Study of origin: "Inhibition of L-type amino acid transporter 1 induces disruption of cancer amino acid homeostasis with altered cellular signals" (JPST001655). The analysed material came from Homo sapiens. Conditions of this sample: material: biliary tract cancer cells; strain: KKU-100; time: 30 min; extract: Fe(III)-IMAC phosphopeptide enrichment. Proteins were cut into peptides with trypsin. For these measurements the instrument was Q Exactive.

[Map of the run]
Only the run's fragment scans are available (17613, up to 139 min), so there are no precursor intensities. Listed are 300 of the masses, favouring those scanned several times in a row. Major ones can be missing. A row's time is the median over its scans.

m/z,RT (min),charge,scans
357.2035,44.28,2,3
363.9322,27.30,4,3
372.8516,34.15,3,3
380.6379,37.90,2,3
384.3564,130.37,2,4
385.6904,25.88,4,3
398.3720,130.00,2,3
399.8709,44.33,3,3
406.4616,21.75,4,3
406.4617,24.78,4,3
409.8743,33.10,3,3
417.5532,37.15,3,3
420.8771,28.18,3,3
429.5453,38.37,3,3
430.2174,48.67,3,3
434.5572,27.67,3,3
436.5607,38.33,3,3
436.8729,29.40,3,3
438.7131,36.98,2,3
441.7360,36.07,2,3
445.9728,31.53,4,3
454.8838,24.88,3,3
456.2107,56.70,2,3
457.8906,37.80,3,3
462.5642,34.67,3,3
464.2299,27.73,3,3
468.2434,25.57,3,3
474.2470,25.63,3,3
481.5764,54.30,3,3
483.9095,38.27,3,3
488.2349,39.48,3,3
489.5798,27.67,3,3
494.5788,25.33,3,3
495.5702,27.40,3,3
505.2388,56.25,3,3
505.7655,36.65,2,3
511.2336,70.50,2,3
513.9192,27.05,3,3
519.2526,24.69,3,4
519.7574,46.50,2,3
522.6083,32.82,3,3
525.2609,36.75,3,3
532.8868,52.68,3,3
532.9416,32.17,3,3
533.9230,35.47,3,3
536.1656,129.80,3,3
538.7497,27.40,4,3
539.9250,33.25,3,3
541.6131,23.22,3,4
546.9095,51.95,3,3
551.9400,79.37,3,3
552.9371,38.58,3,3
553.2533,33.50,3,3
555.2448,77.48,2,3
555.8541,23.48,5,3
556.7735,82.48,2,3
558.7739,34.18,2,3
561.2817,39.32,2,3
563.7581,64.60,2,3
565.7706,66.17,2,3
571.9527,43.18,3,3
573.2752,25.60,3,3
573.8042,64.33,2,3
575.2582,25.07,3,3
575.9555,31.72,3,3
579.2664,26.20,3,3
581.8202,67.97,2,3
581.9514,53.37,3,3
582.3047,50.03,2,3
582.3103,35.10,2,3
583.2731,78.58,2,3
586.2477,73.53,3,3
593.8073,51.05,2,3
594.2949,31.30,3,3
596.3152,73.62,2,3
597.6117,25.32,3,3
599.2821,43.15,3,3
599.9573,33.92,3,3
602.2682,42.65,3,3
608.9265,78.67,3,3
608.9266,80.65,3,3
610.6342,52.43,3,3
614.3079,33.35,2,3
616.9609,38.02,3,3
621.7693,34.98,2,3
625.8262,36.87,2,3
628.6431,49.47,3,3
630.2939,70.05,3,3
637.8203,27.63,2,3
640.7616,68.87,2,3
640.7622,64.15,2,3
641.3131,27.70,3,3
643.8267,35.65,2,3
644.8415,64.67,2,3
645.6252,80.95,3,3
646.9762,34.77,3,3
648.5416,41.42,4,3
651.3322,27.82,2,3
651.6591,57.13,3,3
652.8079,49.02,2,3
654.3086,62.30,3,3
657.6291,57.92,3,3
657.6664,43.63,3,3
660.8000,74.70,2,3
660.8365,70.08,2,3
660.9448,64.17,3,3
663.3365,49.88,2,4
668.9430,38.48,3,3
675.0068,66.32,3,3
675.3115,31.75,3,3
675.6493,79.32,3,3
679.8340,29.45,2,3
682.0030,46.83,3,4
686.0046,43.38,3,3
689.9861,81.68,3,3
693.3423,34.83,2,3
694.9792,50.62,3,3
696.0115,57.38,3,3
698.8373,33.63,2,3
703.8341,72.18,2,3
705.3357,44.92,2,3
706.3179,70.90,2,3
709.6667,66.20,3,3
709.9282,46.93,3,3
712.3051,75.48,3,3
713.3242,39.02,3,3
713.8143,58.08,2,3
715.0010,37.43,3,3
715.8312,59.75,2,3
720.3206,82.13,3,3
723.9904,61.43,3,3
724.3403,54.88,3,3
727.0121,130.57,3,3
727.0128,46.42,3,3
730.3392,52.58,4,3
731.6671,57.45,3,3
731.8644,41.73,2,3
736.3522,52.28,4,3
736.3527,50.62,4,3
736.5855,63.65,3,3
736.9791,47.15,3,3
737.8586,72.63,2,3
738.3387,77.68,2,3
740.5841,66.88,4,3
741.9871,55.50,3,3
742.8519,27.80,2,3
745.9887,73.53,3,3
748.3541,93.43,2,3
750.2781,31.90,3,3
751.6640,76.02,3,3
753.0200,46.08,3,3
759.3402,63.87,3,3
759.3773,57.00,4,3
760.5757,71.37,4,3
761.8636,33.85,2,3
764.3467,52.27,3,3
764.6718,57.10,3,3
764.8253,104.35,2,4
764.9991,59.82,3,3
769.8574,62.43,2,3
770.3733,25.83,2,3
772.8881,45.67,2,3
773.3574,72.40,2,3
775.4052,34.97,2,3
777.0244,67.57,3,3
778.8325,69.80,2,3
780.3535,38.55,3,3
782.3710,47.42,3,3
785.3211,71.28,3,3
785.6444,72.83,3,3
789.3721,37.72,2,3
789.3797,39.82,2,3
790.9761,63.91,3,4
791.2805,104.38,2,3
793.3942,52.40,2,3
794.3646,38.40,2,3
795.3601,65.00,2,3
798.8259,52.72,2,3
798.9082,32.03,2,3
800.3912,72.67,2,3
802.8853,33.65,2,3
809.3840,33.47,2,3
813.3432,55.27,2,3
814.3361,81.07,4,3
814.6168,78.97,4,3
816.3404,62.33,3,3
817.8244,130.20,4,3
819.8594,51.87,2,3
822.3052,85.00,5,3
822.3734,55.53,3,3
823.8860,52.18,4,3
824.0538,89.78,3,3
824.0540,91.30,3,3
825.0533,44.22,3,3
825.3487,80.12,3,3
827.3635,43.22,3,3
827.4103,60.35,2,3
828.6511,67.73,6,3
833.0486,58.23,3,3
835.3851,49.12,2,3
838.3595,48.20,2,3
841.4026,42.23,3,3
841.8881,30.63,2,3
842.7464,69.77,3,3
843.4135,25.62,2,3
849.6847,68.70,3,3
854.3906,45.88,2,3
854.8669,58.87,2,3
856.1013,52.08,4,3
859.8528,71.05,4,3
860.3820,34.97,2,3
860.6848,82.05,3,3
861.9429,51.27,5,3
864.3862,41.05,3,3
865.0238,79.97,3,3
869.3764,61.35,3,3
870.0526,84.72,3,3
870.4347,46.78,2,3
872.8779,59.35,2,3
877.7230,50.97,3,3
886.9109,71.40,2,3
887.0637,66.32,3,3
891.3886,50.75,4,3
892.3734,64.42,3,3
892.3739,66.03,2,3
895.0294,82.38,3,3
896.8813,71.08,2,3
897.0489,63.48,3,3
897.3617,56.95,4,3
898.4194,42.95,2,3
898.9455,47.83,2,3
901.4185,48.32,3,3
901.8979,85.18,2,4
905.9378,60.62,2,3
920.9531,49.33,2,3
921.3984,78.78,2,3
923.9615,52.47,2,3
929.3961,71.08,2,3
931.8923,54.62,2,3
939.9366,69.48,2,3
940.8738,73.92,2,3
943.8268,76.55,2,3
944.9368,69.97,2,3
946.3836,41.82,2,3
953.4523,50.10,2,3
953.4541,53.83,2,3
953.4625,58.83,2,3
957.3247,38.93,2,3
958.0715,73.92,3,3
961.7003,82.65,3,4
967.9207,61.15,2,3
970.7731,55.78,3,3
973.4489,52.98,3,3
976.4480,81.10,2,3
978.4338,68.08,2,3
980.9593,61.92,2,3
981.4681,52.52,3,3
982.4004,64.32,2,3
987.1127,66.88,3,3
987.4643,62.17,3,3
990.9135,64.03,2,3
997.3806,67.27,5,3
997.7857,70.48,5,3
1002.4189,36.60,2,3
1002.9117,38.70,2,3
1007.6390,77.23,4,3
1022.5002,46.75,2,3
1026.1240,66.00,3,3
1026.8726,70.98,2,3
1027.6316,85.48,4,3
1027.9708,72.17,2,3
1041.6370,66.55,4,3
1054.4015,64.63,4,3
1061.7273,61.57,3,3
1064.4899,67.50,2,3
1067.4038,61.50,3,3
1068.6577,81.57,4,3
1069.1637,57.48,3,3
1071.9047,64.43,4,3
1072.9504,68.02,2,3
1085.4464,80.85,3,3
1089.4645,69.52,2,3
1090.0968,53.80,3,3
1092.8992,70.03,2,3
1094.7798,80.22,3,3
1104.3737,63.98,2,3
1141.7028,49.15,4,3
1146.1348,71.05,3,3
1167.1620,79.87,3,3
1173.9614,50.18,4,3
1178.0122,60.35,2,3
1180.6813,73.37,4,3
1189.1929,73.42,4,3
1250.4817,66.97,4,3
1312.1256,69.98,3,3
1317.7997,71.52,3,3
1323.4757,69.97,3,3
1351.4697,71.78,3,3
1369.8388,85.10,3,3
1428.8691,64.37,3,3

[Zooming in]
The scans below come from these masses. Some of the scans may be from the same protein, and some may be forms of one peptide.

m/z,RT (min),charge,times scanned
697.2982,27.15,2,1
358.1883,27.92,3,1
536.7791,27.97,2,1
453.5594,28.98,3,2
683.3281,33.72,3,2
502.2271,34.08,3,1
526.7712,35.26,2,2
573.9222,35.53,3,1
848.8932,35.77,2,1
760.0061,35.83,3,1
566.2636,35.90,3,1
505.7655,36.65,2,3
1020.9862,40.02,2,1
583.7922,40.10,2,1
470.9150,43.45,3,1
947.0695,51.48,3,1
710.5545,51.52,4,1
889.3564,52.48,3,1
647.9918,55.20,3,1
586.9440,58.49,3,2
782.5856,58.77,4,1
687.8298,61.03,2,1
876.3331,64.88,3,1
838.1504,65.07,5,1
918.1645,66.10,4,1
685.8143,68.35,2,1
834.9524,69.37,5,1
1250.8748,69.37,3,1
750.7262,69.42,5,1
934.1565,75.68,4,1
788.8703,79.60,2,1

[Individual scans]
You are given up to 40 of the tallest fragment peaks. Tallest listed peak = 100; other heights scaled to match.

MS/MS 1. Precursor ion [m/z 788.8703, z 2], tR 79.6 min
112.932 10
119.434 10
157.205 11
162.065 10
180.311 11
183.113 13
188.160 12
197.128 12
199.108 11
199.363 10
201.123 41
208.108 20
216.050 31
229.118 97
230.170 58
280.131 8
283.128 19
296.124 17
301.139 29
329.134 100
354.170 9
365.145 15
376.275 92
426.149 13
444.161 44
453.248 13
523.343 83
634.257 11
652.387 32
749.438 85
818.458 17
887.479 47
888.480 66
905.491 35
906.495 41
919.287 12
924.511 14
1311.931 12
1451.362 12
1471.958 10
Likeliest peptide: unknown

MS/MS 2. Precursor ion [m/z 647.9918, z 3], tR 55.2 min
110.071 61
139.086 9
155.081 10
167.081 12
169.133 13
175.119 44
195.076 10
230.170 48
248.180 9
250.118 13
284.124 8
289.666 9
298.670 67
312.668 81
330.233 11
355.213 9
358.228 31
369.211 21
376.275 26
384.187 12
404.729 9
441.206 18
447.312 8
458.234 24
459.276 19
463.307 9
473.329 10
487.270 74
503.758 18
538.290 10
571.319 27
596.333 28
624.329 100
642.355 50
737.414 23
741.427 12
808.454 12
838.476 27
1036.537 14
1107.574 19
Likeliest peptide: [+229.1629]-QEHLAES[+79.9663]PVALGPER 99%
From: DENN domain-containing protein 5B (DENND5B, Q6ZUT9)
Fragment annotation:
mz,ion
175.12,y1
458.23,y4
571.32,y5
642.36,y6
741.43,y7
838.48,y8
358.23,b1
487.27,b2
624.33,b3
312.67,b3 2+
737.41,b4
369.21,b4 2+
808.45,b5
404.73,b5 2+
384.19,y3-NH3
441.21,y4-NH3
1036.54,y10-H3PO4
1107.57,y11-H3PO4
503.76,b7-H3PO4 2+
330.23,a1
459.28,a2
596.33,a3
155.08,int GP
284.12,int GPE
110.07,imm. H
230.17,intact tag

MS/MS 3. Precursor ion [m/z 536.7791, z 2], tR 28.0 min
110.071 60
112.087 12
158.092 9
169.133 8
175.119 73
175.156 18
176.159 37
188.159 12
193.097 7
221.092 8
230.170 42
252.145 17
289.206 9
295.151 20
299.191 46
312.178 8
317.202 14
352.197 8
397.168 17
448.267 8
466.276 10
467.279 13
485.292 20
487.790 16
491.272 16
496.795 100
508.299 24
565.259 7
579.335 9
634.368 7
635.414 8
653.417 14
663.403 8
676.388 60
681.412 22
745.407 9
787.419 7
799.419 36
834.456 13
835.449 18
Likeliest peptide: [+229.1629]-S[+79.9663]PAPVHR 99%
From: Eukaryotic translation initiation factor 4E transporter (EIF4ENIF1, Q9NRA8)
Fragment annotation:
mz,ion
175.12,y1
312.18,y2
508.30,y4
579.34,y5
676.39,y6
397.17,b1
565.26,b3
158.09,y1-NH3
295.15,y2-NH3
491.27,y4-NH3
467.28,b3-H3PO4
663.40,b5-H3PO4
487.79,parent-H3PO4 2+
110.07,imm. H
112.09,imm. R-NH3
230.17,intact tag

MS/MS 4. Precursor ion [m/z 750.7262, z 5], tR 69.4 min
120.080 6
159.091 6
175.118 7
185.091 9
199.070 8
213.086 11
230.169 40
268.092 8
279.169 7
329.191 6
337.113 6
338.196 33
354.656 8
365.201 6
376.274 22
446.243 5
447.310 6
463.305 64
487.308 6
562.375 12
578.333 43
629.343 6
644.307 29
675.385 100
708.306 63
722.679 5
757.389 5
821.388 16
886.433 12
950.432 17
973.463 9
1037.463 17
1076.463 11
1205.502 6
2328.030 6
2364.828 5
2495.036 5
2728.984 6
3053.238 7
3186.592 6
Likeliest peptide: [+229.1629]-DTM[+15.9949]DLESSS[+79.9663]S[+79.9663]EEEK[+229.1629]EDDDDALVPDSK[+229.1629] 30%; alternatively [+229.1629]-DTM[+15.9949]DLESS[+79.9663]S[+79.9663]SEEEK[+229.1629]EDDDDALVPDSK[+229.1629] 30%; alternatively [+229.1629]-DTM[+15.9949]DLESS[+79.9663]SS[+79.9663]EEEK[+229.1629]EDDDDALVPDSK[+229.1629] 25%
From: Transport and Golgi organization protein 1 homolog (MIA3, Q5JRA6)
Fragment annotation, taking the likeliest candidate:
mz,ion
376.27,y1
463.31,y2
578.33,y3
675.39,y4
338.20,y4 2+
446.24,b2
708.31,b4
821.39,b5
950.43,b6
1037.46,b7
329.19,y4-H2O 2+
644.31,b4-CH4SO
757.39,b5-CH4SO
886.43,b6-CH4SO
973.46,b7-CH4SO
185.09,int PD-CO
213.09,int PD
487.31,int EK[+229.1629]
230.17,intact tag

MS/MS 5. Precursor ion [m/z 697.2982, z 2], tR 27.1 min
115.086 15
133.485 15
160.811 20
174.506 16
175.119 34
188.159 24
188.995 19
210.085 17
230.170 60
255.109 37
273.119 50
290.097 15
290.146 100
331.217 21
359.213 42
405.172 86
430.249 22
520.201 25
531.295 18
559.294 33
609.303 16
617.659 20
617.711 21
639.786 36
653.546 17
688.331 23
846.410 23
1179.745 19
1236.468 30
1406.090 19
Likeliest peptide: not identified

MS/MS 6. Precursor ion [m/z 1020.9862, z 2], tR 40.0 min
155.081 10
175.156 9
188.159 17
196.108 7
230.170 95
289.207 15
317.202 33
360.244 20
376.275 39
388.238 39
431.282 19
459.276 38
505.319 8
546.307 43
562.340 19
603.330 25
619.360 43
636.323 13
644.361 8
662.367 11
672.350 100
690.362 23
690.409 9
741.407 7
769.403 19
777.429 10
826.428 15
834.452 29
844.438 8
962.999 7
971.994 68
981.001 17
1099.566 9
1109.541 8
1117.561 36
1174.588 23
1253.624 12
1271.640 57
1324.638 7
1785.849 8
Likeliest peptide: unidentified

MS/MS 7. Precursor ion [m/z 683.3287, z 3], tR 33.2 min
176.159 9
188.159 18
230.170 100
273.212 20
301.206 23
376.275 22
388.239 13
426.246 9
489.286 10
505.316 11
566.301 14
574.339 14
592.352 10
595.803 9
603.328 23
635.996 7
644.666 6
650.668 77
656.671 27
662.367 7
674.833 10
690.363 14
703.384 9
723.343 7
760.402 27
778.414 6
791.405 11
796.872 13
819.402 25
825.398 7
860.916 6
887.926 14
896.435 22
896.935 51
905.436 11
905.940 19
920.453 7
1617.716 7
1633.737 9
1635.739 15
Likeliest peptide: [+229.1629]-ASTNSETNRGES[+79.9663]EK[+229.1629] 95%
From: Myelin basic protein (MBP, P02686)
Fragment annotation:
mz,ion
376.28,y1
505.32,y2
301.21,b1
388.24,b2
489.29,b3
603.33,b4
690.36,b5
819.40,b6
920.45,b7
595.80,b9 2+
574.34,y3-H3PO4
703.38,y4-H3PO4
760.40,y5-H3PO4
566.30,y8-H3PO4 2+
825.40,y13-H3PO4 2+
723.34,b12-H3PO4 2+
273.21,a1
662.37,a5
791.41,a6
650.67,parent-H3PO4 3+
230.17,intact tag

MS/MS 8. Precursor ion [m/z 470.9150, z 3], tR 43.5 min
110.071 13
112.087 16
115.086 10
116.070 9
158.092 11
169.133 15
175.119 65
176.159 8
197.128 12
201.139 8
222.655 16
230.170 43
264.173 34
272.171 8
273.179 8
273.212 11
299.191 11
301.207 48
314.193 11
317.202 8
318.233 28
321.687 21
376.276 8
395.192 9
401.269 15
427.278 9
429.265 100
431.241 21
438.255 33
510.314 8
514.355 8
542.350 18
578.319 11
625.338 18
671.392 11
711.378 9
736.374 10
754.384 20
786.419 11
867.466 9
Likeliest peptide: [+229.1629]-AQIEDT[+79.9663]LRR 99%
From: Coiled-coil domain-containing protein 124 (CCDC124, Q96CT7)
Fragment annotation:
mz,ion
175.12,y1
222.66,y3 2+
301.21,b1
429.27,b2
542.35,b3
671.39,b4
786.42,b5
158.09,y1-NH3
314.19,y2-NH3
427.28,y3-NH3
264.17,y4-H3PO4 2+
321.69,y5-H3PO4 2+
273.21,a1
401.27,a2
514.36,a3
438.26,parent-H3PO4 3+
112.09,imm. R-NH3
230.17,intact tag

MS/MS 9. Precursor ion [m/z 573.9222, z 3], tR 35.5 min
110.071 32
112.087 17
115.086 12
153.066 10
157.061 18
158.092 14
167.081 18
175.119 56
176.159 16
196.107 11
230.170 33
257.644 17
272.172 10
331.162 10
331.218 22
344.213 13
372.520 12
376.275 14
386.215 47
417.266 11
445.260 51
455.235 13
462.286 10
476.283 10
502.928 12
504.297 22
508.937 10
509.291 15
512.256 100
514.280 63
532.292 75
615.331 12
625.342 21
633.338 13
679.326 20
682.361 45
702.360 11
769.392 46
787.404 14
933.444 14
Likeliest peptide: [+229.1629]-TNSM[+15.9949]SSSGLGS[+79.9663]PNR 99%
From: CCR4-NOT transcription complex subunit 2 (CNOT2, Q9NZN8)
Fragment annotation:
mz,ion
175.12,y1
386.22,y3
331.22,b1
445.26,b2
532.29,b3
679.33,b4
158.09,y1-NH3
455.24,y4-H3PO4
512.26,y5-H3PO4
625.34,y6-H3PO4
682.36,y7-H3PO4
769.39,y8-H3PO4
514.28,b3-H2O
615.33,b4-CH4SO
702.36,b5-CH4SO
933.44,b8-CH4SO
417.27,a2
504.30,a3
112.09,imm. R-NH3
230.17,intact tag

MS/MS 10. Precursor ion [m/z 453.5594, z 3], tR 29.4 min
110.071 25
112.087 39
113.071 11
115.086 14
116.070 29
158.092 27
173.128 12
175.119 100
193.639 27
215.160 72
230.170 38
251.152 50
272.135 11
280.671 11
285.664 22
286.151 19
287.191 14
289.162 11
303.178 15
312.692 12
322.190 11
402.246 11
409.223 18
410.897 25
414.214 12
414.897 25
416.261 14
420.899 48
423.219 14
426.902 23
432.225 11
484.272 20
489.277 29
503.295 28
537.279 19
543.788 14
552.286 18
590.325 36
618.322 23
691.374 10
Likeliest peptide: [+229.1629]-RDS[+79.9663]TSSLQR 98%
From: Inactive rhomboid protein 1 (RHBDF1, Q96CC6)
Fragment annotation:
mz,ion
175.12,y1
303.18,y2
416.26,y3
503.30,y4
590.33,y5
691.37,y6
193.64,b1 2+
251.15,b2 2+
158.09,y1-NH3
286.15,y2-NH3
484.27,b2-NH3
285.66,b3-H3PO4 2+
423.22,b6-H3PO4 2+
543.79,b8-H3PO4 2+
420.90,parent-H3PO4 3+
112.09,imm. R-NH3
230.17,intact tag

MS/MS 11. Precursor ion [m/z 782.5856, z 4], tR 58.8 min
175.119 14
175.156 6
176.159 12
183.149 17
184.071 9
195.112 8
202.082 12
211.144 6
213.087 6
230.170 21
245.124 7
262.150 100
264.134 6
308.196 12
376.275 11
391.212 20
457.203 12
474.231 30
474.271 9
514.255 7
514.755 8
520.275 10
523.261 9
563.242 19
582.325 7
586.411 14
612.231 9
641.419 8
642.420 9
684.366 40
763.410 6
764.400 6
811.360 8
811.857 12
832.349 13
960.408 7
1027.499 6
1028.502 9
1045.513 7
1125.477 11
Likeliest peptide: no confident match

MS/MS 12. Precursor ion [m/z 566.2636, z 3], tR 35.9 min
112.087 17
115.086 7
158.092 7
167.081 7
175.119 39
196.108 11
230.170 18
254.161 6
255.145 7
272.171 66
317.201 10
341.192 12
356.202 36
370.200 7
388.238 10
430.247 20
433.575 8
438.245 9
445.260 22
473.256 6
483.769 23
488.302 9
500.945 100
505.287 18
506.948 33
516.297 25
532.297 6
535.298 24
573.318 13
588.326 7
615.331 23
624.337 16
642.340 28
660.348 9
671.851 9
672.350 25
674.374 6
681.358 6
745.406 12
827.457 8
Likeliest peptide: [+229.1629]-SAGAGS[+79.9663]PARPPS[+79.9663]PR 99%
From: U7 snRNA-associated Sm-like protein LSm11 (LSM11, P83369)
Fragment annotation:
mz,ion
175.12,y1
272.17,y2
317.20,b1
388.24,b2
445.26,b3
516.30,b4
573.32,b5
158.09,y1-NH3
254.16,y2-H2O
255.15,y2-NH3
341.19,y3-H3PO4
438.25,y4-H3PO4
535.30,y5-H3PO4
430.25,y8-H3PO4 2+
642.34,b6-H3PO4
483.77,b9-H3PO4 2+
532.30,b10-H3PO4 2+
488.30,a4
112.09,imm. R-NH3
230.17,intact tag

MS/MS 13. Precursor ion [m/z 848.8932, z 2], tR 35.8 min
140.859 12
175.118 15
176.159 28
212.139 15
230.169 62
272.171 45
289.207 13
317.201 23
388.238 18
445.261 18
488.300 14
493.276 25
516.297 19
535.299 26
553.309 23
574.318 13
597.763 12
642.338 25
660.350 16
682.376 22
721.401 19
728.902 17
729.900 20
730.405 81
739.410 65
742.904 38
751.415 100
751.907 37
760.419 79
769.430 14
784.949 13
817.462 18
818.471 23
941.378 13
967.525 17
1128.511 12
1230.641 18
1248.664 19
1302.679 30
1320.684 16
The same neutral mass as scan 12, in a different charge state and at about the same time. Shared peaks include scan 12's b1, b2, b3, b4, y1 and y2.
Likeliest peptide: [+229.1629]-SAGAGS[+79.9663]PARPPS[+79.9663]PR 99%
From: U7 snRNA-associated Sm-like protein LSm11 (LSM11, P83369)
Fragment annotation:
mz,ion
175.12,y1
272.17,y2
317.20,b1
388.24,b2
445.26,b3
516.30,b4
535.30,y5-H3PO4
642.34,b6-H3PO4
289.21,a1
488.30,a4
230.17,intact tag

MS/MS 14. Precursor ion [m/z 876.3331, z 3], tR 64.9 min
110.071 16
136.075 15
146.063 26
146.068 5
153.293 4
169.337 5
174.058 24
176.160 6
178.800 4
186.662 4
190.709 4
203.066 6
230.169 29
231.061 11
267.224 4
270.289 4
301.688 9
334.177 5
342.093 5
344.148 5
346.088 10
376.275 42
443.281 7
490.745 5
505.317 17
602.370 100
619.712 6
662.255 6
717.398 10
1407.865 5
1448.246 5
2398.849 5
Likeliest peptide: [+42.0106]-MDDDSYS[+79.9663]HHS[+79.9663]GLEYADPEK[+229.1629] 15%; alternatively [+42.0106]-MDDDS[+79.9663]YSHHS[+79.9663]GLEYADPEK[+229.1629] 10%; alternatively [+42.0106]-MDDDS[+79.9663]YS[+79.9663]HHSGLEYADPEK[+229.1629] 10%; alternatively [+42.0106]-MDDDSYSHHS[+79.9663]GLEY[+79.9663]ADPEK[+229.1629] 10%
From: Caveolin-2 (CAV2, P51636), if the peptide is right
Fragment annotation, taking the likeliest candidate:
mz,ion
376.28,y1
505.32,y2
602.37,y3
301.69,y3 2+
717.40,y4
174.06,b1
146.06,a1
203.07,int DS
231.06,int DD
346.09,int DDD
110.07,imm. H
136.08,imm. Y
230.17,intact tag

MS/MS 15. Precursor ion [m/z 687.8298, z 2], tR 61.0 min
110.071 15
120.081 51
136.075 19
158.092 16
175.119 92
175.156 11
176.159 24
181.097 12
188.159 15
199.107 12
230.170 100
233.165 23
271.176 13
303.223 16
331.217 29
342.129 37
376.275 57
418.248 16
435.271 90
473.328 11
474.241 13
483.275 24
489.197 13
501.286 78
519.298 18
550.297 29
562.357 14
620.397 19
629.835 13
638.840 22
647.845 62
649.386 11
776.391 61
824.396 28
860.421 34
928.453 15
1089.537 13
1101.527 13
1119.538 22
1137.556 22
Likeliest peptide: [+229.1629]-TST[+79.9663]PEDFIR 98%
From: Talin-1 (TLN1, Q9Y490)
Fragment annotation:
mz,ion
175.12,y1
435.27,y3
550.30,y4
776.39,y6
331.22,b1
418.25,b2
158.09,y1-NH3
271.18,y2-NH3
501.29,b3-H3PO4
303.22,a1
638.84,parent-H3PO4 2+
342.13,int PED
489.20,int PEDF
120.08,imm. F
230.17,intact tag

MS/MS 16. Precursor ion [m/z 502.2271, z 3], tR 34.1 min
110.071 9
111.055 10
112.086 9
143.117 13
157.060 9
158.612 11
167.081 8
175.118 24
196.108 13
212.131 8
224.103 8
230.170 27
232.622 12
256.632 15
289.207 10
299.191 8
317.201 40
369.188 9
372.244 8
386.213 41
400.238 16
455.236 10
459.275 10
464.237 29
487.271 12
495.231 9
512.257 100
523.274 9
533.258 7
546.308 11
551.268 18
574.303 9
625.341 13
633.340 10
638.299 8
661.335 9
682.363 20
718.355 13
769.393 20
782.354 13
Relative to scan 9, the neutral mass is about 215.09 Da lighter. The peaks in common include scan 9's y1 and y3. Shifted by that mass: scan 9's b3 to 317.20 (b1 here), b4 to 464.24 (b2 here).
Likeliest peptide: [+229.1629]-SM[+15.9949]SSSGLGS[+79.9663]PNR 99%
From: CCR4-NOT transcription complex subunit 2 (CNOT2, Q9NZN8)
Fragment annotation:
mz,ion
175.12,y1
386.21,y3
317.20,b1
464.24,b2
551.27,b3
638.30,b4
782.35,b6
369.19,y3-NH3
455.24,y4-H3PO4
512.26,y5-H3PO4
256.63,y5-H3PO4 2+
625.34,y6-H3PO4
682.36,y7-H3PO4
769.39,y8-H3PO4
400.24,b2-CH4SO
487.27,b3-CH4SO
533.26,b3-H2O
574.30,b4-CH4SO
661.34,b5-CH4SO
718.36,b6-CH4SO
289.21,a1
523.27,a3
112.09,imm. R-NH3
230.17,intact tag

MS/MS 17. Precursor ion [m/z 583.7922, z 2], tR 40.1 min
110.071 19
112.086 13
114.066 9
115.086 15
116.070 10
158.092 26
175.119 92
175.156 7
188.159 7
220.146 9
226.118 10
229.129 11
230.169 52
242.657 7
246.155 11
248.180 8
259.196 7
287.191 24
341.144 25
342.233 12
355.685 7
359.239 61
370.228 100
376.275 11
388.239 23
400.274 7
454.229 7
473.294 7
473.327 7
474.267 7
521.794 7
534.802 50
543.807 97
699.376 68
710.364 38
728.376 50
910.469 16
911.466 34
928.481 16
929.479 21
Likeliest peptide: [+229.1629]-GT[+79.9663]PQDLAR 99%
From: Talin-1 (TLN1, Q9Y490)
Fragment annotation:
mz,ion
175.12,y1
246.16,y2
359.24,y3
474.27,y4
699.38,y6
287.19,b1
158.09,y1-NH3
229.13,y2-NH3
370.23,b2-H3PO4
710.36,b5-H3PO4
259.20,a1
534.80,parent-H3PO4 2+
226.12,int PQ
341.14,int PQD
454.23,int PQDL
112.09,imm. R-NH3
230.17,intact tag

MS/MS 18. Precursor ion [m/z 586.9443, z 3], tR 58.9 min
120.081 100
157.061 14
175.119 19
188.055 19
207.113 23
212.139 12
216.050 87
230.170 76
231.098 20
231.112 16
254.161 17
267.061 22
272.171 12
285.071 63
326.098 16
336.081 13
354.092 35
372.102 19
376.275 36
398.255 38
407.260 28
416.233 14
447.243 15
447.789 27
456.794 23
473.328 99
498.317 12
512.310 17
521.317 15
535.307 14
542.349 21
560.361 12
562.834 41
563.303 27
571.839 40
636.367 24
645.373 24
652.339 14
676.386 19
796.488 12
Likeliest peptide: [+229.1629]-EGFLAESS[+79.9663]PQTQR 55%; alternatively [+229.1629]-EGFLAES[+79.9663]SPQTQR 25%; alternatively [+229.1629]-EGFLAESSPQT[+79.9663]QR 10%
From: Ankyrin repeat and SAM domain-containing protein 3 (ANKS3, Q6ZW76)
Fragment annotation, taking the likeliest candidate:
mz,ion
175.12,y1
416.23,b2
563.30,b3
676.39,b4
535.31,a3
120.08,imm. F
230.17,intact tag

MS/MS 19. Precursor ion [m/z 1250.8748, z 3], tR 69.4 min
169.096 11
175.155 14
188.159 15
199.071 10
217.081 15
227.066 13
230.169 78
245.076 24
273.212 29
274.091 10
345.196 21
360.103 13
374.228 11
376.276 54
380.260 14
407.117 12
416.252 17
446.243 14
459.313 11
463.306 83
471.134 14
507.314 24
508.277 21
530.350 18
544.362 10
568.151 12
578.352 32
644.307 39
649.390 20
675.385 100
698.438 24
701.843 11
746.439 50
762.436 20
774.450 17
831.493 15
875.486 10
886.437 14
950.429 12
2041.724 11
Likeliest peptide: [+229.1629]-DTM[+15.9949]DLES[+79.9663]S[+79.9663]SSEEEK[+229.1629]EDDDDALVPDSK[+229.1629] with an M+1 precursor 20%; alternatively [+229.1629]-DTM[+15.9949]DLES[+79.9663]SSS[+79.9663]EEEK[+229.1629]EDDDDALVPDSK[+229.1629] with an M+1 precursor 20%; alternatively [+229.1629]-DTM[+15.9949]DLES[+79.9663]SS[+79.9663]SEEEK[+229.1629]EDDDDALVPDSK[+229.1629] with an M+1 precursor 20%; alternatively [+229.1629]-DTM[+15.9949]DLESS[+79.9663]SS[+79.9663]EEEK[+229.1629]EDDDDALVPDSK[+229.1629] with an M+1 precursor 10%
From: Transport and Golgi organization protein 1 homolog (MIA3, Q5JRA6), if the peptide is right
Fragment annotation, taking the likeliest candidate:
mz,ion
376.28,y1
463.31,y2
675.39,y4
774.45,y5
345.20,b1
446.24,b2
950.43,b6
644.31,b4-CH4SO
886.44,b6-CH4SO
360.10,int EDD
230.17,intact tag

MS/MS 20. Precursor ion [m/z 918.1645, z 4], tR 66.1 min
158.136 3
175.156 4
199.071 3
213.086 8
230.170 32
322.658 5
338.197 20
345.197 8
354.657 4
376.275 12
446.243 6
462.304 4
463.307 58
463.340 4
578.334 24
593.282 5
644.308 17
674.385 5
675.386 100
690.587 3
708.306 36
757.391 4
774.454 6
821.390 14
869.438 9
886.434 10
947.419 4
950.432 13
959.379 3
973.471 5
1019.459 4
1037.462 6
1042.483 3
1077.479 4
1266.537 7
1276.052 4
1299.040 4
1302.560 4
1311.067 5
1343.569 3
Likeliest peptide: [+229.1629]-DTM[+15.9949]DLESSS[+79.9663]SEEEK[+229.1629]EDDDDALVPDSK[+229.1629] 40%; alternatively [+229.1629]-DTM[+15.9949]DLESSSS[+79.9663]EEEK[+229.1629]EDDDDALVPDSK[+229.1629] 30%; alternatively [+229.1629]-DTM[+15.9949]DLESS[+79.9663]SSEEEK[+229.1629]EDDDDALVPDSK[+229.1629] 30%
From: Transport and Golgi organization protein 1 homolog (MIA3, Q5JRA6)
Fragment annotation, taking the likeliest candidate:
mz,ion
376.28,y1
463.31,y2
578.33,y3
675.39,y4
338.20,y4 2+
774.45,y5
345.20,b1
446.24,b2
593.28,b3
708.31,b4
821.39,b5
950.43,b6
1037.46,b7
644.31,b4-CH4SO
757.39,b5-CH4SO
886.43,b6-CH4SO
973.47,b7-CH4SO
1019.46,b7-H2O
213.09,int PD
230.17,intact tag

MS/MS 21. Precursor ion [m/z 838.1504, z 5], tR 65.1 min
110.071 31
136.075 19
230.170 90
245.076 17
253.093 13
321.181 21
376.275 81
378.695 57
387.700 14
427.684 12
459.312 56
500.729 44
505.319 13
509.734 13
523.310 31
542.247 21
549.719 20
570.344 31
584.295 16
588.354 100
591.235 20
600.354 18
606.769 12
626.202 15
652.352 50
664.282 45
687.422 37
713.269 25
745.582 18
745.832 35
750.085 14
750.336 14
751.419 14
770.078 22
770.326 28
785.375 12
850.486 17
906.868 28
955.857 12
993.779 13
Likeliest peptide: [+229.1629]-GRES[+79.9663]DEDT[+79.9663]EDAS[+79.9663]ETDLAK[+229.1629]HDEEDYVEM[+15.9949]K[+229.1629] 40%; alternatively [+229.1629]-GRES[+79.9663]DEDT[+79.9663]EDASET[+79.9663]DLAK[+229.1629]HDEEDYVEM[+15.9949]K[+229.1629] 30%; alternatively [+229.1629]-GRES[+79.9663]DEDT[+79.9663]EDASETDLAK[+229.1629]HDEEDY[+79.9663]VEM[+15.9949]K[+229.1629] 20%
From: Sin3 histone deacetylase corepressor complex component SDS3 (SUDS3, Q9H7L9)
Fragment annotation, taking the likeliest candidate:
mz,ion
376.28,y1
523.31,y2
652.35,y3
751.42,y4
427.68,b5 2+
549.72,b7 2+
459.31,y2-CH4SO
588.35,y3-CH4SO
687.42,y4-CH4SO
850.49,y5-CH4SO
321.18,b4-H3PO4 2+
378.70,b5-H3PO4 2+
500.73,b7-H3PO4 2+
591.24,b8-H3PO4 2+
713.27,b10-H3PO4 2+
110.07,imm. H
136.08,imm. Y
230.17,intact tag

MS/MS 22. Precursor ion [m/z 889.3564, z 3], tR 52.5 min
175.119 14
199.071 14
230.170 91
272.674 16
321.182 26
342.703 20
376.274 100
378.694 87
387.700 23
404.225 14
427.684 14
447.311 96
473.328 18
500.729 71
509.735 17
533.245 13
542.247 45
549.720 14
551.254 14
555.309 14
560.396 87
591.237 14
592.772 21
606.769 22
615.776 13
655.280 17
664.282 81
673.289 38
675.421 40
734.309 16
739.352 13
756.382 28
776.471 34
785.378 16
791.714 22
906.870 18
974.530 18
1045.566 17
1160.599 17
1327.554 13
Likeliest peptide: [+229.1629]-GRES[+79.9663]DEDT[+79.9663]EDAS[+79.9663]ETDLAK[+229.1629] 90%
From: Sin3 histone deacetylase corepressor complex component SDS3 (SUDS3, Q9H7L9)
Fragment annotation:
mz,ion
376.27,y1
447.31,y2
560.40,y3
675.42,y4
776.47,y5
427.68,b5 2+
549.72,b7 2+
974.53,y7-H3PO4
1045.57,y8-H3PO4
1160.60,y9-H3PO4
555.31,b3-NH3
321.18,b4-H3PO4 2+
756.38,b5-H3PO4
378.69,b5-H3PO4 2+
500.73,b7-H3PO4 2+
591.24,b8-H3PO4 2+
230.17,intact tag

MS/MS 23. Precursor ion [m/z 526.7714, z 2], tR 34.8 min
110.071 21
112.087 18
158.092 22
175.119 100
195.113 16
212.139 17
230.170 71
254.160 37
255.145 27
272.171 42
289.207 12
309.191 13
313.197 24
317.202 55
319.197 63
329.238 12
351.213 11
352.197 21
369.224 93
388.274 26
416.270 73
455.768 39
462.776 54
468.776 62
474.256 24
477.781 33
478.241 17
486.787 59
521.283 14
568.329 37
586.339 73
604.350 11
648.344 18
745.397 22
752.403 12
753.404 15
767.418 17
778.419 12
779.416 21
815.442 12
Likeliest peptide: [+229.1629]-SVST[+79.9663]PPR 90%; alternatively [+229.1629]-SVS[+79.9663]TPPR 5%
From: Exonuclease 1 (EXO1, Q9UQ84)
Fragment annotation, taking the likeliest candidate:
mz,ion
175.12,y1
272.17,y2
369.22,y3
317.20,b1
416.27,b2
158.09,y1-NH3
254.16,y2-H2O
255.15,y2-NH3
351.21,y3-H2O
352.20,y3-NH3
586.34,b4-H3PO4
289.21,a1
388.27,a2
477.78,parent-H3PO4 2+
195.11,int PP
112.09,imm. R-NH3
230.17,intact tag

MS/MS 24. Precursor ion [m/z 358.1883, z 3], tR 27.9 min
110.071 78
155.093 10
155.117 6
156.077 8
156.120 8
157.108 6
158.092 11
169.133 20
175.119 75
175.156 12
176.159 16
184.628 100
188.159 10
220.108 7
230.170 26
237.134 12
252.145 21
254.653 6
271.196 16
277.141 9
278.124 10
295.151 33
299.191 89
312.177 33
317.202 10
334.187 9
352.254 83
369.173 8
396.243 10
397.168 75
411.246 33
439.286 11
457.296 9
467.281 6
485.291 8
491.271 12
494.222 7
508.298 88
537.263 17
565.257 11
Same neutral mass as scan 3, in a different charge state and at about the same time. Recurring here: that scan's b1, b3, y1, y2 and y4.
Likeliest peptide: [+229.1629]-S[+79.9663]PAPVHR 99%
From: Eukaryotic translation initiation factor 4E transporter (EIF4ENIF1, Q9NRA8)
Fragment annotation:
mz,ion
175.12,y1
312.18,y2
411.25,y3
508.30,y4
254.65,y4 2+
397.17,b1
494.22,b2
565.26,b3
157.11,y1-H2O
158.09,y1-NH3
295.15,y2-NH3
491.27,y4-NH3
396.24,b2-H3PO4
467.28,b3-H3PO4
369.17,a1
537.26,a3
237.13,int VH
334.19,int PVH
110.07,imm. H
230.17,intact tag

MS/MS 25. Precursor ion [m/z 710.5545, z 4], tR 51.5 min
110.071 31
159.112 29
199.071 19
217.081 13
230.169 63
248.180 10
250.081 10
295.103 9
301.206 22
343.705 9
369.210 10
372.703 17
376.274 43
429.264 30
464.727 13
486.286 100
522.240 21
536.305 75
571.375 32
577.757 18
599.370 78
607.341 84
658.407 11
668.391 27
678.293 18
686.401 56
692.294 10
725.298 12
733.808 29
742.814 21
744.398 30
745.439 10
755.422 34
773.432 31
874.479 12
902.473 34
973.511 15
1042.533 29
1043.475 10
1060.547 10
Likeliest peptide: [+229.1629]-AQGLSSEASVES[+79.9663]NEDS[+79.9663]DHAC[+57.0215]K[+229.1629] 90%; alternatively [+229.1629]-AQGLSSEAS[+79.9663]VESNEDS[+79.9663]DHAC[+57.0215]K[+229.1629] 10%
From: Ankyrin repeat and SAM domain-containing protein 3 (ANKS3, Q6ZW76)
Fragment annotation, taking the likeliest candidate:
mz,ion
376.27,y1
536.31,y2
607.34,y3
744.40,y4
372.70,y4 2+
301.21,b1
429.26,b2
486.29,b3
599.37,b4
686.40,b5
773.43,b6
902.47,b7
973.51,b8
1060.55,b9
464.73,y6-H3PO4 2+
1043.48,y7-H3PO4
522.24,y7-H3PO4 2+
668.39,b5-H2O
755.42,b6-H2O
1042.53,b9-H2O
571.38,a4
658.41,a5
745.44,a6
874.48,a7
199.07,int SE-H2O
217.08,int SE
110.07,imm. H
230.17,intact tag

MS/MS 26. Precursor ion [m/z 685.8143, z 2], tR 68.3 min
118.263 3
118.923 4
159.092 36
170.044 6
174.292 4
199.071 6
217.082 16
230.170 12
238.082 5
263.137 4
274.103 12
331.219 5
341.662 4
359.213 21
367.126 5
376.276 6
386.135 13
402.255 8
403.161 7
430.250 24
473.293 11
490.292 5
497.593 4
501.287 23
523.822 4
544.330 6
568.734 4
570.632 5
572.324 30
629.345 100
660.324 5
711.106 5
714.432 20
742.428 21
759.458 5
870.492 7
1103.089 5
Likeliest peptide: [+229.1629]-EAAAGIQWS[+79.9663]E 99%
From: 28S rRNA (cytosine(4447)-C(5))-methyltransferase (NOP2, P46087)
Fragment annotation:
mz,ion
359.21,b1
430.25,b2
501.29,b3
572.32,b4
629.35,b5
742.43,b6
870.49,b7
217.08,y2-H3PO4
403.16,y3-H3PO4
331.22,a1
402.26,a2
473.29,a3
544.33,a4
714.43,a6
159.09,imm. W
230.17,intact tag

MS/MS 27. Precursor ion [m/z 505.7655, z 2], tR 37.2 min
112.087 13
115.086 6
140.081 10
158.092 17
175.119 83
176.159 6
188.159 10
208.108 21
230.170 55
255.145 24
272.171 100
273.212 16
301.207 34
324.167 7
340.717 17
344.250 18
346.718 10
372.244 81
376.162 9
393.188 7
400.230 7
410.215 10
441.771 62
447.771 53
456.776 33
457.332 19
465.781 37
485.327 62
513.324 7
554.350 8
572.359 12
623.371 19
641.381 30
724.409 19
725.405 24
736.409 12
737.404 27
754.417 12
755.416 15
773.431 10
Likeliest peptide: [+229.1629]-AALSS[+79.9663]PR 98%
From: Integrator complex subunit 3 (INTS3, Q68E01)
Fragment annotation:
mz,ion
175.12,y1
272.17,y2
301.21,b1
372.24,b2
485.33,b3
572.36,b4
158.09,y1-NH3
255.15,y2-NH3
554.35,b4-H2O
641.38,b5-H3PO4
273.21,a1
344.25,a2
457.33,a3
456.78,parent-H3PO4 2+
112.09,imm. R-NH3
230.17,intact tag

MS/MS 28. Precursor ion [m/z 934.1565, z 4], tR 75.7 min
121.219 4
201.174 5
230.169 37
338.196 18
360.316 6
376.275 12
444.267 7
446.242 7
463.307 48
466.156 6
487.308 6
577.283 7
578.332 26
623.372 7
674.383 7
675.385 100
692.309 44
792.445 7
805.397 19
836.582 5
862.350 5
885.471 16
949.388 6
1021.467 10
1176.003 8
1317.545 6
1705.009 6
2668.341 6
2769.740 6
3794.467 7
Likeliest peptide: [+229.1629]-DTMDLESS[+79.9663]S[+79.9663]SEEEK[+229.1629]EDDDDALVPDSK[+229.1629] 30%; alternatively [+229.1629]-DTMDLESSS[+79.9663]S[+79.9663]EEEK[+229.1629]EDDDDALVPDSK[+229.1629] 25%; alternatively [+229.1629]-DTMDLESS[+79.9663]SS[+79.9663]EEEK[+229.1629]EDDDDALVPDSK[+229.1629] 25%
From: Transport and Golgi organization protein 1 homolog (MIA3, Q5JRA6), if the peptide is right
Fragment annotation, taking the likeliest candidate:
mz,ion
376.28,y1
463.31,y2
578.33,y3
675.39,y4
338.20,y4 2+
444.27,y6 2+
446.24,b2
577.28,b3
692.31,b4
805.40,b5
1021.47,b7
487.31,int EK[+229.1629]
230.17,intact tag

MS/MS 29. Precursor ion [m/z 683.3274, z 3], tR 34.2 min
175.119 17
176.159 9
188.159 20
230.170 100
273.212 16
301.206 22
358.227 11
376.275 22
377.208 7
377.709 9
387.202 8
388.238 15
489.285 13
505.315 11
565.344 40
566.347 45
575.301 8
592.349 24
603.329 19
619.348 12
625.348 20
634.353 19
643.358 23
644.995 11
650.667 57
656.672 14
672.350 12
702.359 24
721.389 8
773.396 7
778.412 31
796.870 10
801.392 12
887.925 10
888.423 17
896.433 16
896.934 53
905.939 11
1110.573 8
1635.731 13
Same precursor as scan 7. A modification may sit on another residue here, which would move the fragments between the two sites. The peaks in common include scan 7's b1, b2, b3, b4, y1 and y2.
Likeliest peptide: [+229.1629]-ASTNS[+79.9663]ETNRGESEK[+229.1629] 95%
From: Myelin basic protein (MBP, P02686)
Fragment annotation:
mz,ion
376.28,y1
505.32,y2
592.35,y3
721.39,y4
778.41,y5
575.30,y8 2+
301.21,b1
388.24,b2
489.29,b3
603.33,b4
672.35,b5-H3PO4
801.39,b6-H3PO4
273.21,a1
650.67,parent-H3PO4 3+
230.17,intact tag

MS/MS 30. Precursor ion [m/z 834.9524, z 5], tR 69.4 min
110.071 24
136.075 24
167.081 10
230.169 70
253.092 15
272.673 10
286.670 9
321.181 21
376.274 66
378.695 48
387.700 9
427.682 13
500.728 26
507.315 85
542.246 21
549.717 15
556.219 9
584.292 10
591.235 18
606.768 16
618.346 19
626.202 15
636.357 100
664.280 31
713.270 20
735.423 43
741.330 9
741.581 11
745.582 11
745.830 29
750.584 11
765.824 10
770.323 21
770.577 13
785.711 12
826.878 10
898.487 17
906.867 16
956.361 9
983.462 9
Likeliest peptide: [+229.1629]-GRES[+79.9663]DEDT[+79.9663]EDAS[+79.9663]ETDLAK[+229.1629]HDEEDYVEMK[+229.1629] 45%; alternatively [+229.1629]-GRES[+79.9663]DEDT[+79.9663]EDASET[+79.9663]DLAK[+229.1629]HDEEDYVEMK[+229.1629] 40%
From: Sin3 histone deacetylase corepressor complex component SDS3 (SUDS3, Q9H7L9)
Fragment annotation, taking the likeliest candidate:
mz,ion
376.27,y1
507.32,y2
636.36,y3
735.42,y4
898.49,y5
286.67,b3 2+
427.68,b5 2+
549.72,b7 2+
618.35,y3-H2O
321.18,b4-H3PO4 2+
378.70,b5-H3PO4 2+
500.73,b7-H3PO4 2+
591.24,b8-H3PO4 2+
713.27,b10-H3PO4 2+
253.09,int HD
110.07,imm. H
136.08,imm. Y
230.17,intact tag

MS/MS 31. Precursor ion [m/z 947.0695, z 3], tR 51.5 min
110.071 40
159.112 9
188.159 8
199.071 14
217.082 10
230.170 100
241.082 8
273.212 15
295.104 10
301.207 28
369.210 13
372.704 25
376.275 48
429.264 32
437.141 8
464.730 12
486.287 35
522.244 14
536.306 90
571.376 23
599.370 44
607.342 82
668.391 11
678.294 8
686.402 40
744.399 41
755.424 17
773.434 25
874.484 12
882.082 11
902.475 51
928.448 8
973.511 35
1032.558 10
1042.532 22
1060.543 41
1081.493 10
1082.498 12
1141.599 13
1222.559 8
Same neutral mass as scan 25, in a different charge state and at about the same time. Shared peaks include scan 25's b7, b8, b9, y1, y2, y3, y4 and y4 2+.
Likeliest peptide: [+229.1629]-AQGLSSEASVES[+79.9663]NEDS[+79.9663]DHAC[+57.0215]K[+229.1629] 95%
From: Ankyrin repeat and SAM domain-containing protein 3 (ANKS3, Q6ZW76)
Fragment annotation:
mz,ion
376.28,y1
536.31,y2
607.34,y3
744.40,y4
372.70,y4 2+
301.21,b1
429.26,b2
486.29,b3
599.37,b4
686.40,b5
773.43,b6
902.48,b7
973.51,b8
1060.54,b9
928.45,y6-H3PO4
464.73,y6-H3PO4 2+
522.24,y7-H3PO4 2+
668.39,b5-H2O
755.42,b6-H2O
1042.53,b9-H2O
1141.60,b10-H2O
273.21,a1
571.38,a4
874.48,a7
199.07,int SE-H2O
217.08,int SE
110.07,imm. H
230.17,intact tag

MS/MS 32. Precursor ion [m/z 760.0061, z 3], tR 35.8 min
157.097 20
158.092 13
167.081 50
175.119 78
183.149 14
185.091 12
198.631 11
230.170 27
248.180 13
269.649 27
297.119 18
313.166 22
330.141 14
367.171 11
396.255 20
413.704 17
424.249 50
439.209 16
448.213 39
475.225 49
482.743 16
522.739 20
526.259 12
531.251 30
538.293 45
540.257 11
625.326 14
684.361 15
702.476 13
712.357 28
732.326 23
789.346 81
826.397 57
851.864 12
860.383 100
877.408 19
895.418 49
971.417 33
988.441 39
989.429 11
Likeliest peptide: [+229.1629]-GHNSSNS[+79.9663]PSLQAGGAEGAGDR 98%
From: Isoform 6 of Ankyrin repeat and KH domain-containing protein 1 (ANKHD1, Q8IWZ3-6)
Fragment annotation:
mz,ion
175.12,y1
475.23,y5
732.33,y8
789.35,y9
860.38,y10
988.44,y11
424.25,b2
538.29,b3
269.65,b3 2+
625.33,b4
313.17,b4 2+
712.36,b5
826.40,b6
413.70,b6 2+
158.09,y1-NH3
330.14,y3-NH3
971.42,y11-NH3
895.42,b7-H3PO4
448.21,b7-H3PO4 2+
540.26,b9-H3PO4 2+
396.26,a2
684.36,a5
157.10,int PS-CO
167.08,int PS-H2O
185.09,int PS
230.17,intact tag

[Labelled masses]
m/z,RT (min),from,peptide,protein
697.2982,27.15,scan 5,unlabelled,-
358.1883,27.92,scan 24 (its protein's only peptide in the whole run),[+229.1629]-S[+79.9663]PAPVHR,EIF4ENIF1 (rests on one peptide)
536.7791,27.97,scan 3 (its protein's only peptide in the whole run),[+229.1629]-S[+79.9663]PAPVHR,EIF4ENIF1 (rests on one peptide)
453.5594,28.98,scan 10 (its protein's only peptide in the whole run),[+229.1629]-RDS[+79.9663]TSSLQR,RHBDF1 (rests on one peptide)
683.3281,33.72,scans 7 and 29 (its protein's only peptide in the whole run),[+229.1629]-ASTNS[+79.9663]ETNRGESEK[+229.1629],MBP (rests on one peptide)
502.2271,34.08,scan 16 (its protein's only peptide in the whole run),[+229.1629]-SM[+15.9949]SSSGLGS[+79.9663]PNR,CNOT2 (rests on one peptide)
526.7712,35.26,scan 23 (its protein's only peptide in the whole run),[+229.1629]-SVST[+79.9663]PPR (site uncertain),EXO1 (rests on one peptide)
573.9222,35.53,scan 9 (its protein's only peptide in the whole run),[+229.1629]-TNSM[+15.9949]SSSGLGS[+79.9663]PNR,CNOT2 (rests on one peptide)
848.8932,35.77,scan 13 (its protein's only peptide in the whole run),[+229.1629]-SAGAGS[+79.9663]PARPPS[+79.9663]PR,LSM11 (rests on one peptide)
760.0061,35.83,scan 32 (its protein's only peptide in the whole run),[+229.1629]-GHNSSNS[+79.9663]PSLQAGGAEGAGDR,ANKHD1 (rests on one peptide)
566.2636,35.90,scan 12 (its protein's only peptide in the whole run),[+229.1629]-SAGAGS[+79.9663]PARPPS[+79.9663]PR,LSM11 (rests on one peptide)
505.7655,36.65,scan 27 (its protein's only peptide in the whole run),[+229.1629]-AALSS[+79.9663]PR,INTS3 (rests on one peptide)
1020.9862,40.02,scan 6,unlabelled,-
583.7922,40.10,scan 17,[+229.1629]-GT[+79.9663]PQDLAR,TLN1
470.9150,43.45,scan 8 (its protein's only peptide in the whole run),[+229.1629]-AQIEDT[+79.9663]LRR,CCDC124 (rests on one peptide)
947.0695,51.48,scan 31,[+229.1629]-AQGLSSEASVES[+79.9663]NEDS[+79.9663]DHAC[+57.0215]K[+229.1629],ANKS3
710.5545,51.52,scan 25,[+229.1629]-AQGLSSEASVES[+79.9663]NEDS[+79.9663]DHAC[+57.0215]K[+229.1629] (site uncertain),ANKS3
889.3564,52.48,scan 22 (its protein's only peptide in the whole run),[+229.1629]-GRES[+79.9663]DEDT[+79.9663]EDAS[+79.9663]ETDLAK[+229.1629],SUDS3 (rests on one peptide)
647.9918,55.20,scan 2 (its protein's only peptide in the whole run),[+229.1629]-QEHLAES[+79.9663]PVALGPER,DENND5B (rests on one peptide)
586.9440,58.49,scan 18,[+229.1629]-EGFLAESS[+79.9663]PQTQR (site uncertain),ANKS3
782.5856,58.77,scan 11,unlabelled,-
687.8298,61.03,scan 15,[+229.1629]-TST[+79.9663]PEDFIR,TLN1
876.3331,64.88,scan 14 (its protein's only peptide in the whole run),[+42.0106]-MDDDSYS[+79.9663]HHS[+79.9663]GLEYADPEK[+229.1629] (only a guess),"CAV2, if the peptide is right (rests on one peptide)"
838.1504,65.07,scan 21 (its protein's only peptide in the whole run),[+229.1629]-GRES[+79.9663]DEDT[+79.9663]EDAS[+79.9663]ETDLAK[+229.1629]HDEEDYVEM[+15.9949]K[+229.1629] (site uncertain),SUDS3 (rests on one peptide)
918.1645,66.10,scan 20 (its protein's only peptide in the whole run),[+229.1629]-DTM[+15.9949]DLESSS[+79.9663]SEEEK[+229.1629]EDDDDALVPDSK[+229.1629] (site uncertain),MIA3 (rests on one peptide)
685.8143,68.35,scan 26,[+229.1629]-EAAAGIQWS[+79.9663]E,NOP2
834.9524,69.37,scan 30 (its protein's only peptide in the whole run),[+229.1629]-GRES[+79.9663]DEDT[+79.9663]EDAS[+79.9663]ETDLAK[+229.1629]HDEEDYVEMK[+229.1629] (site uncertain),SUDS3 (rests on one peptide)
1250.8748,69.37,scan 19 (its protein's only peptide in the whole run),[+229.1629]-DTM[+15.9949]DLES[+79.9663]S[+79.9663]SSEEEK[+229.1629]EDDDDALVPDSK[+229.1629] with an M+1 precursor (only a guess),"MIA3, if the peptide is right (rests on one peptide)"
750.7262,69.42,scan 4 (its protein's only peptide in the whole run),[+229.1629]-DTM[+15.9949]DLESSS[+79.9663]S[+79.9663]EEEK[+229.1629]EDDDDALVPDSK[+229.1629] (site uncertain),MIA3 (rests on one peptide)
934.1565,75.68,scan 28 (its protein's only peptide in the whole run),[+229.1629]-DTMDLESS[+79.9663]S[+79.9663]SEEEK[+229.1629]EDDDDALVPDSK[+229.1629] (only a guess),"MIA3, if the peptide is right (rests on one peptide)"
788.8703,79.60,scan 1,unlabelled,-

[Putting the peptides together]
- Scans 9 and 16: 2 peptides of CCR4-NOT transcription complex subunit 2 (CNOT2, Q9NZN8). These scans cover residues 155-168 of its 540 residues.
- Scans 15 and 17: 2 peptides of Talin-1 (TLN1, Q9Y490). These scans cover residues 1262-1269 and 2169-2177 of its 2541 residues.
- Scans 18, 25 and 31: 2 peptides of Ankyrin repeat and SAM domain-containing protein 3 (ANKS3, Q6ZW76). These scans cover residues 360-380 and 409-421 of its 656 residues.
- Scans 21, 22 and 30: 2 peptides of Sin3 histone deacetylase corepressor complex component SDS3 (SUDS3, Q9H7L9). These scans cover residues 42-69 of its 328 residues.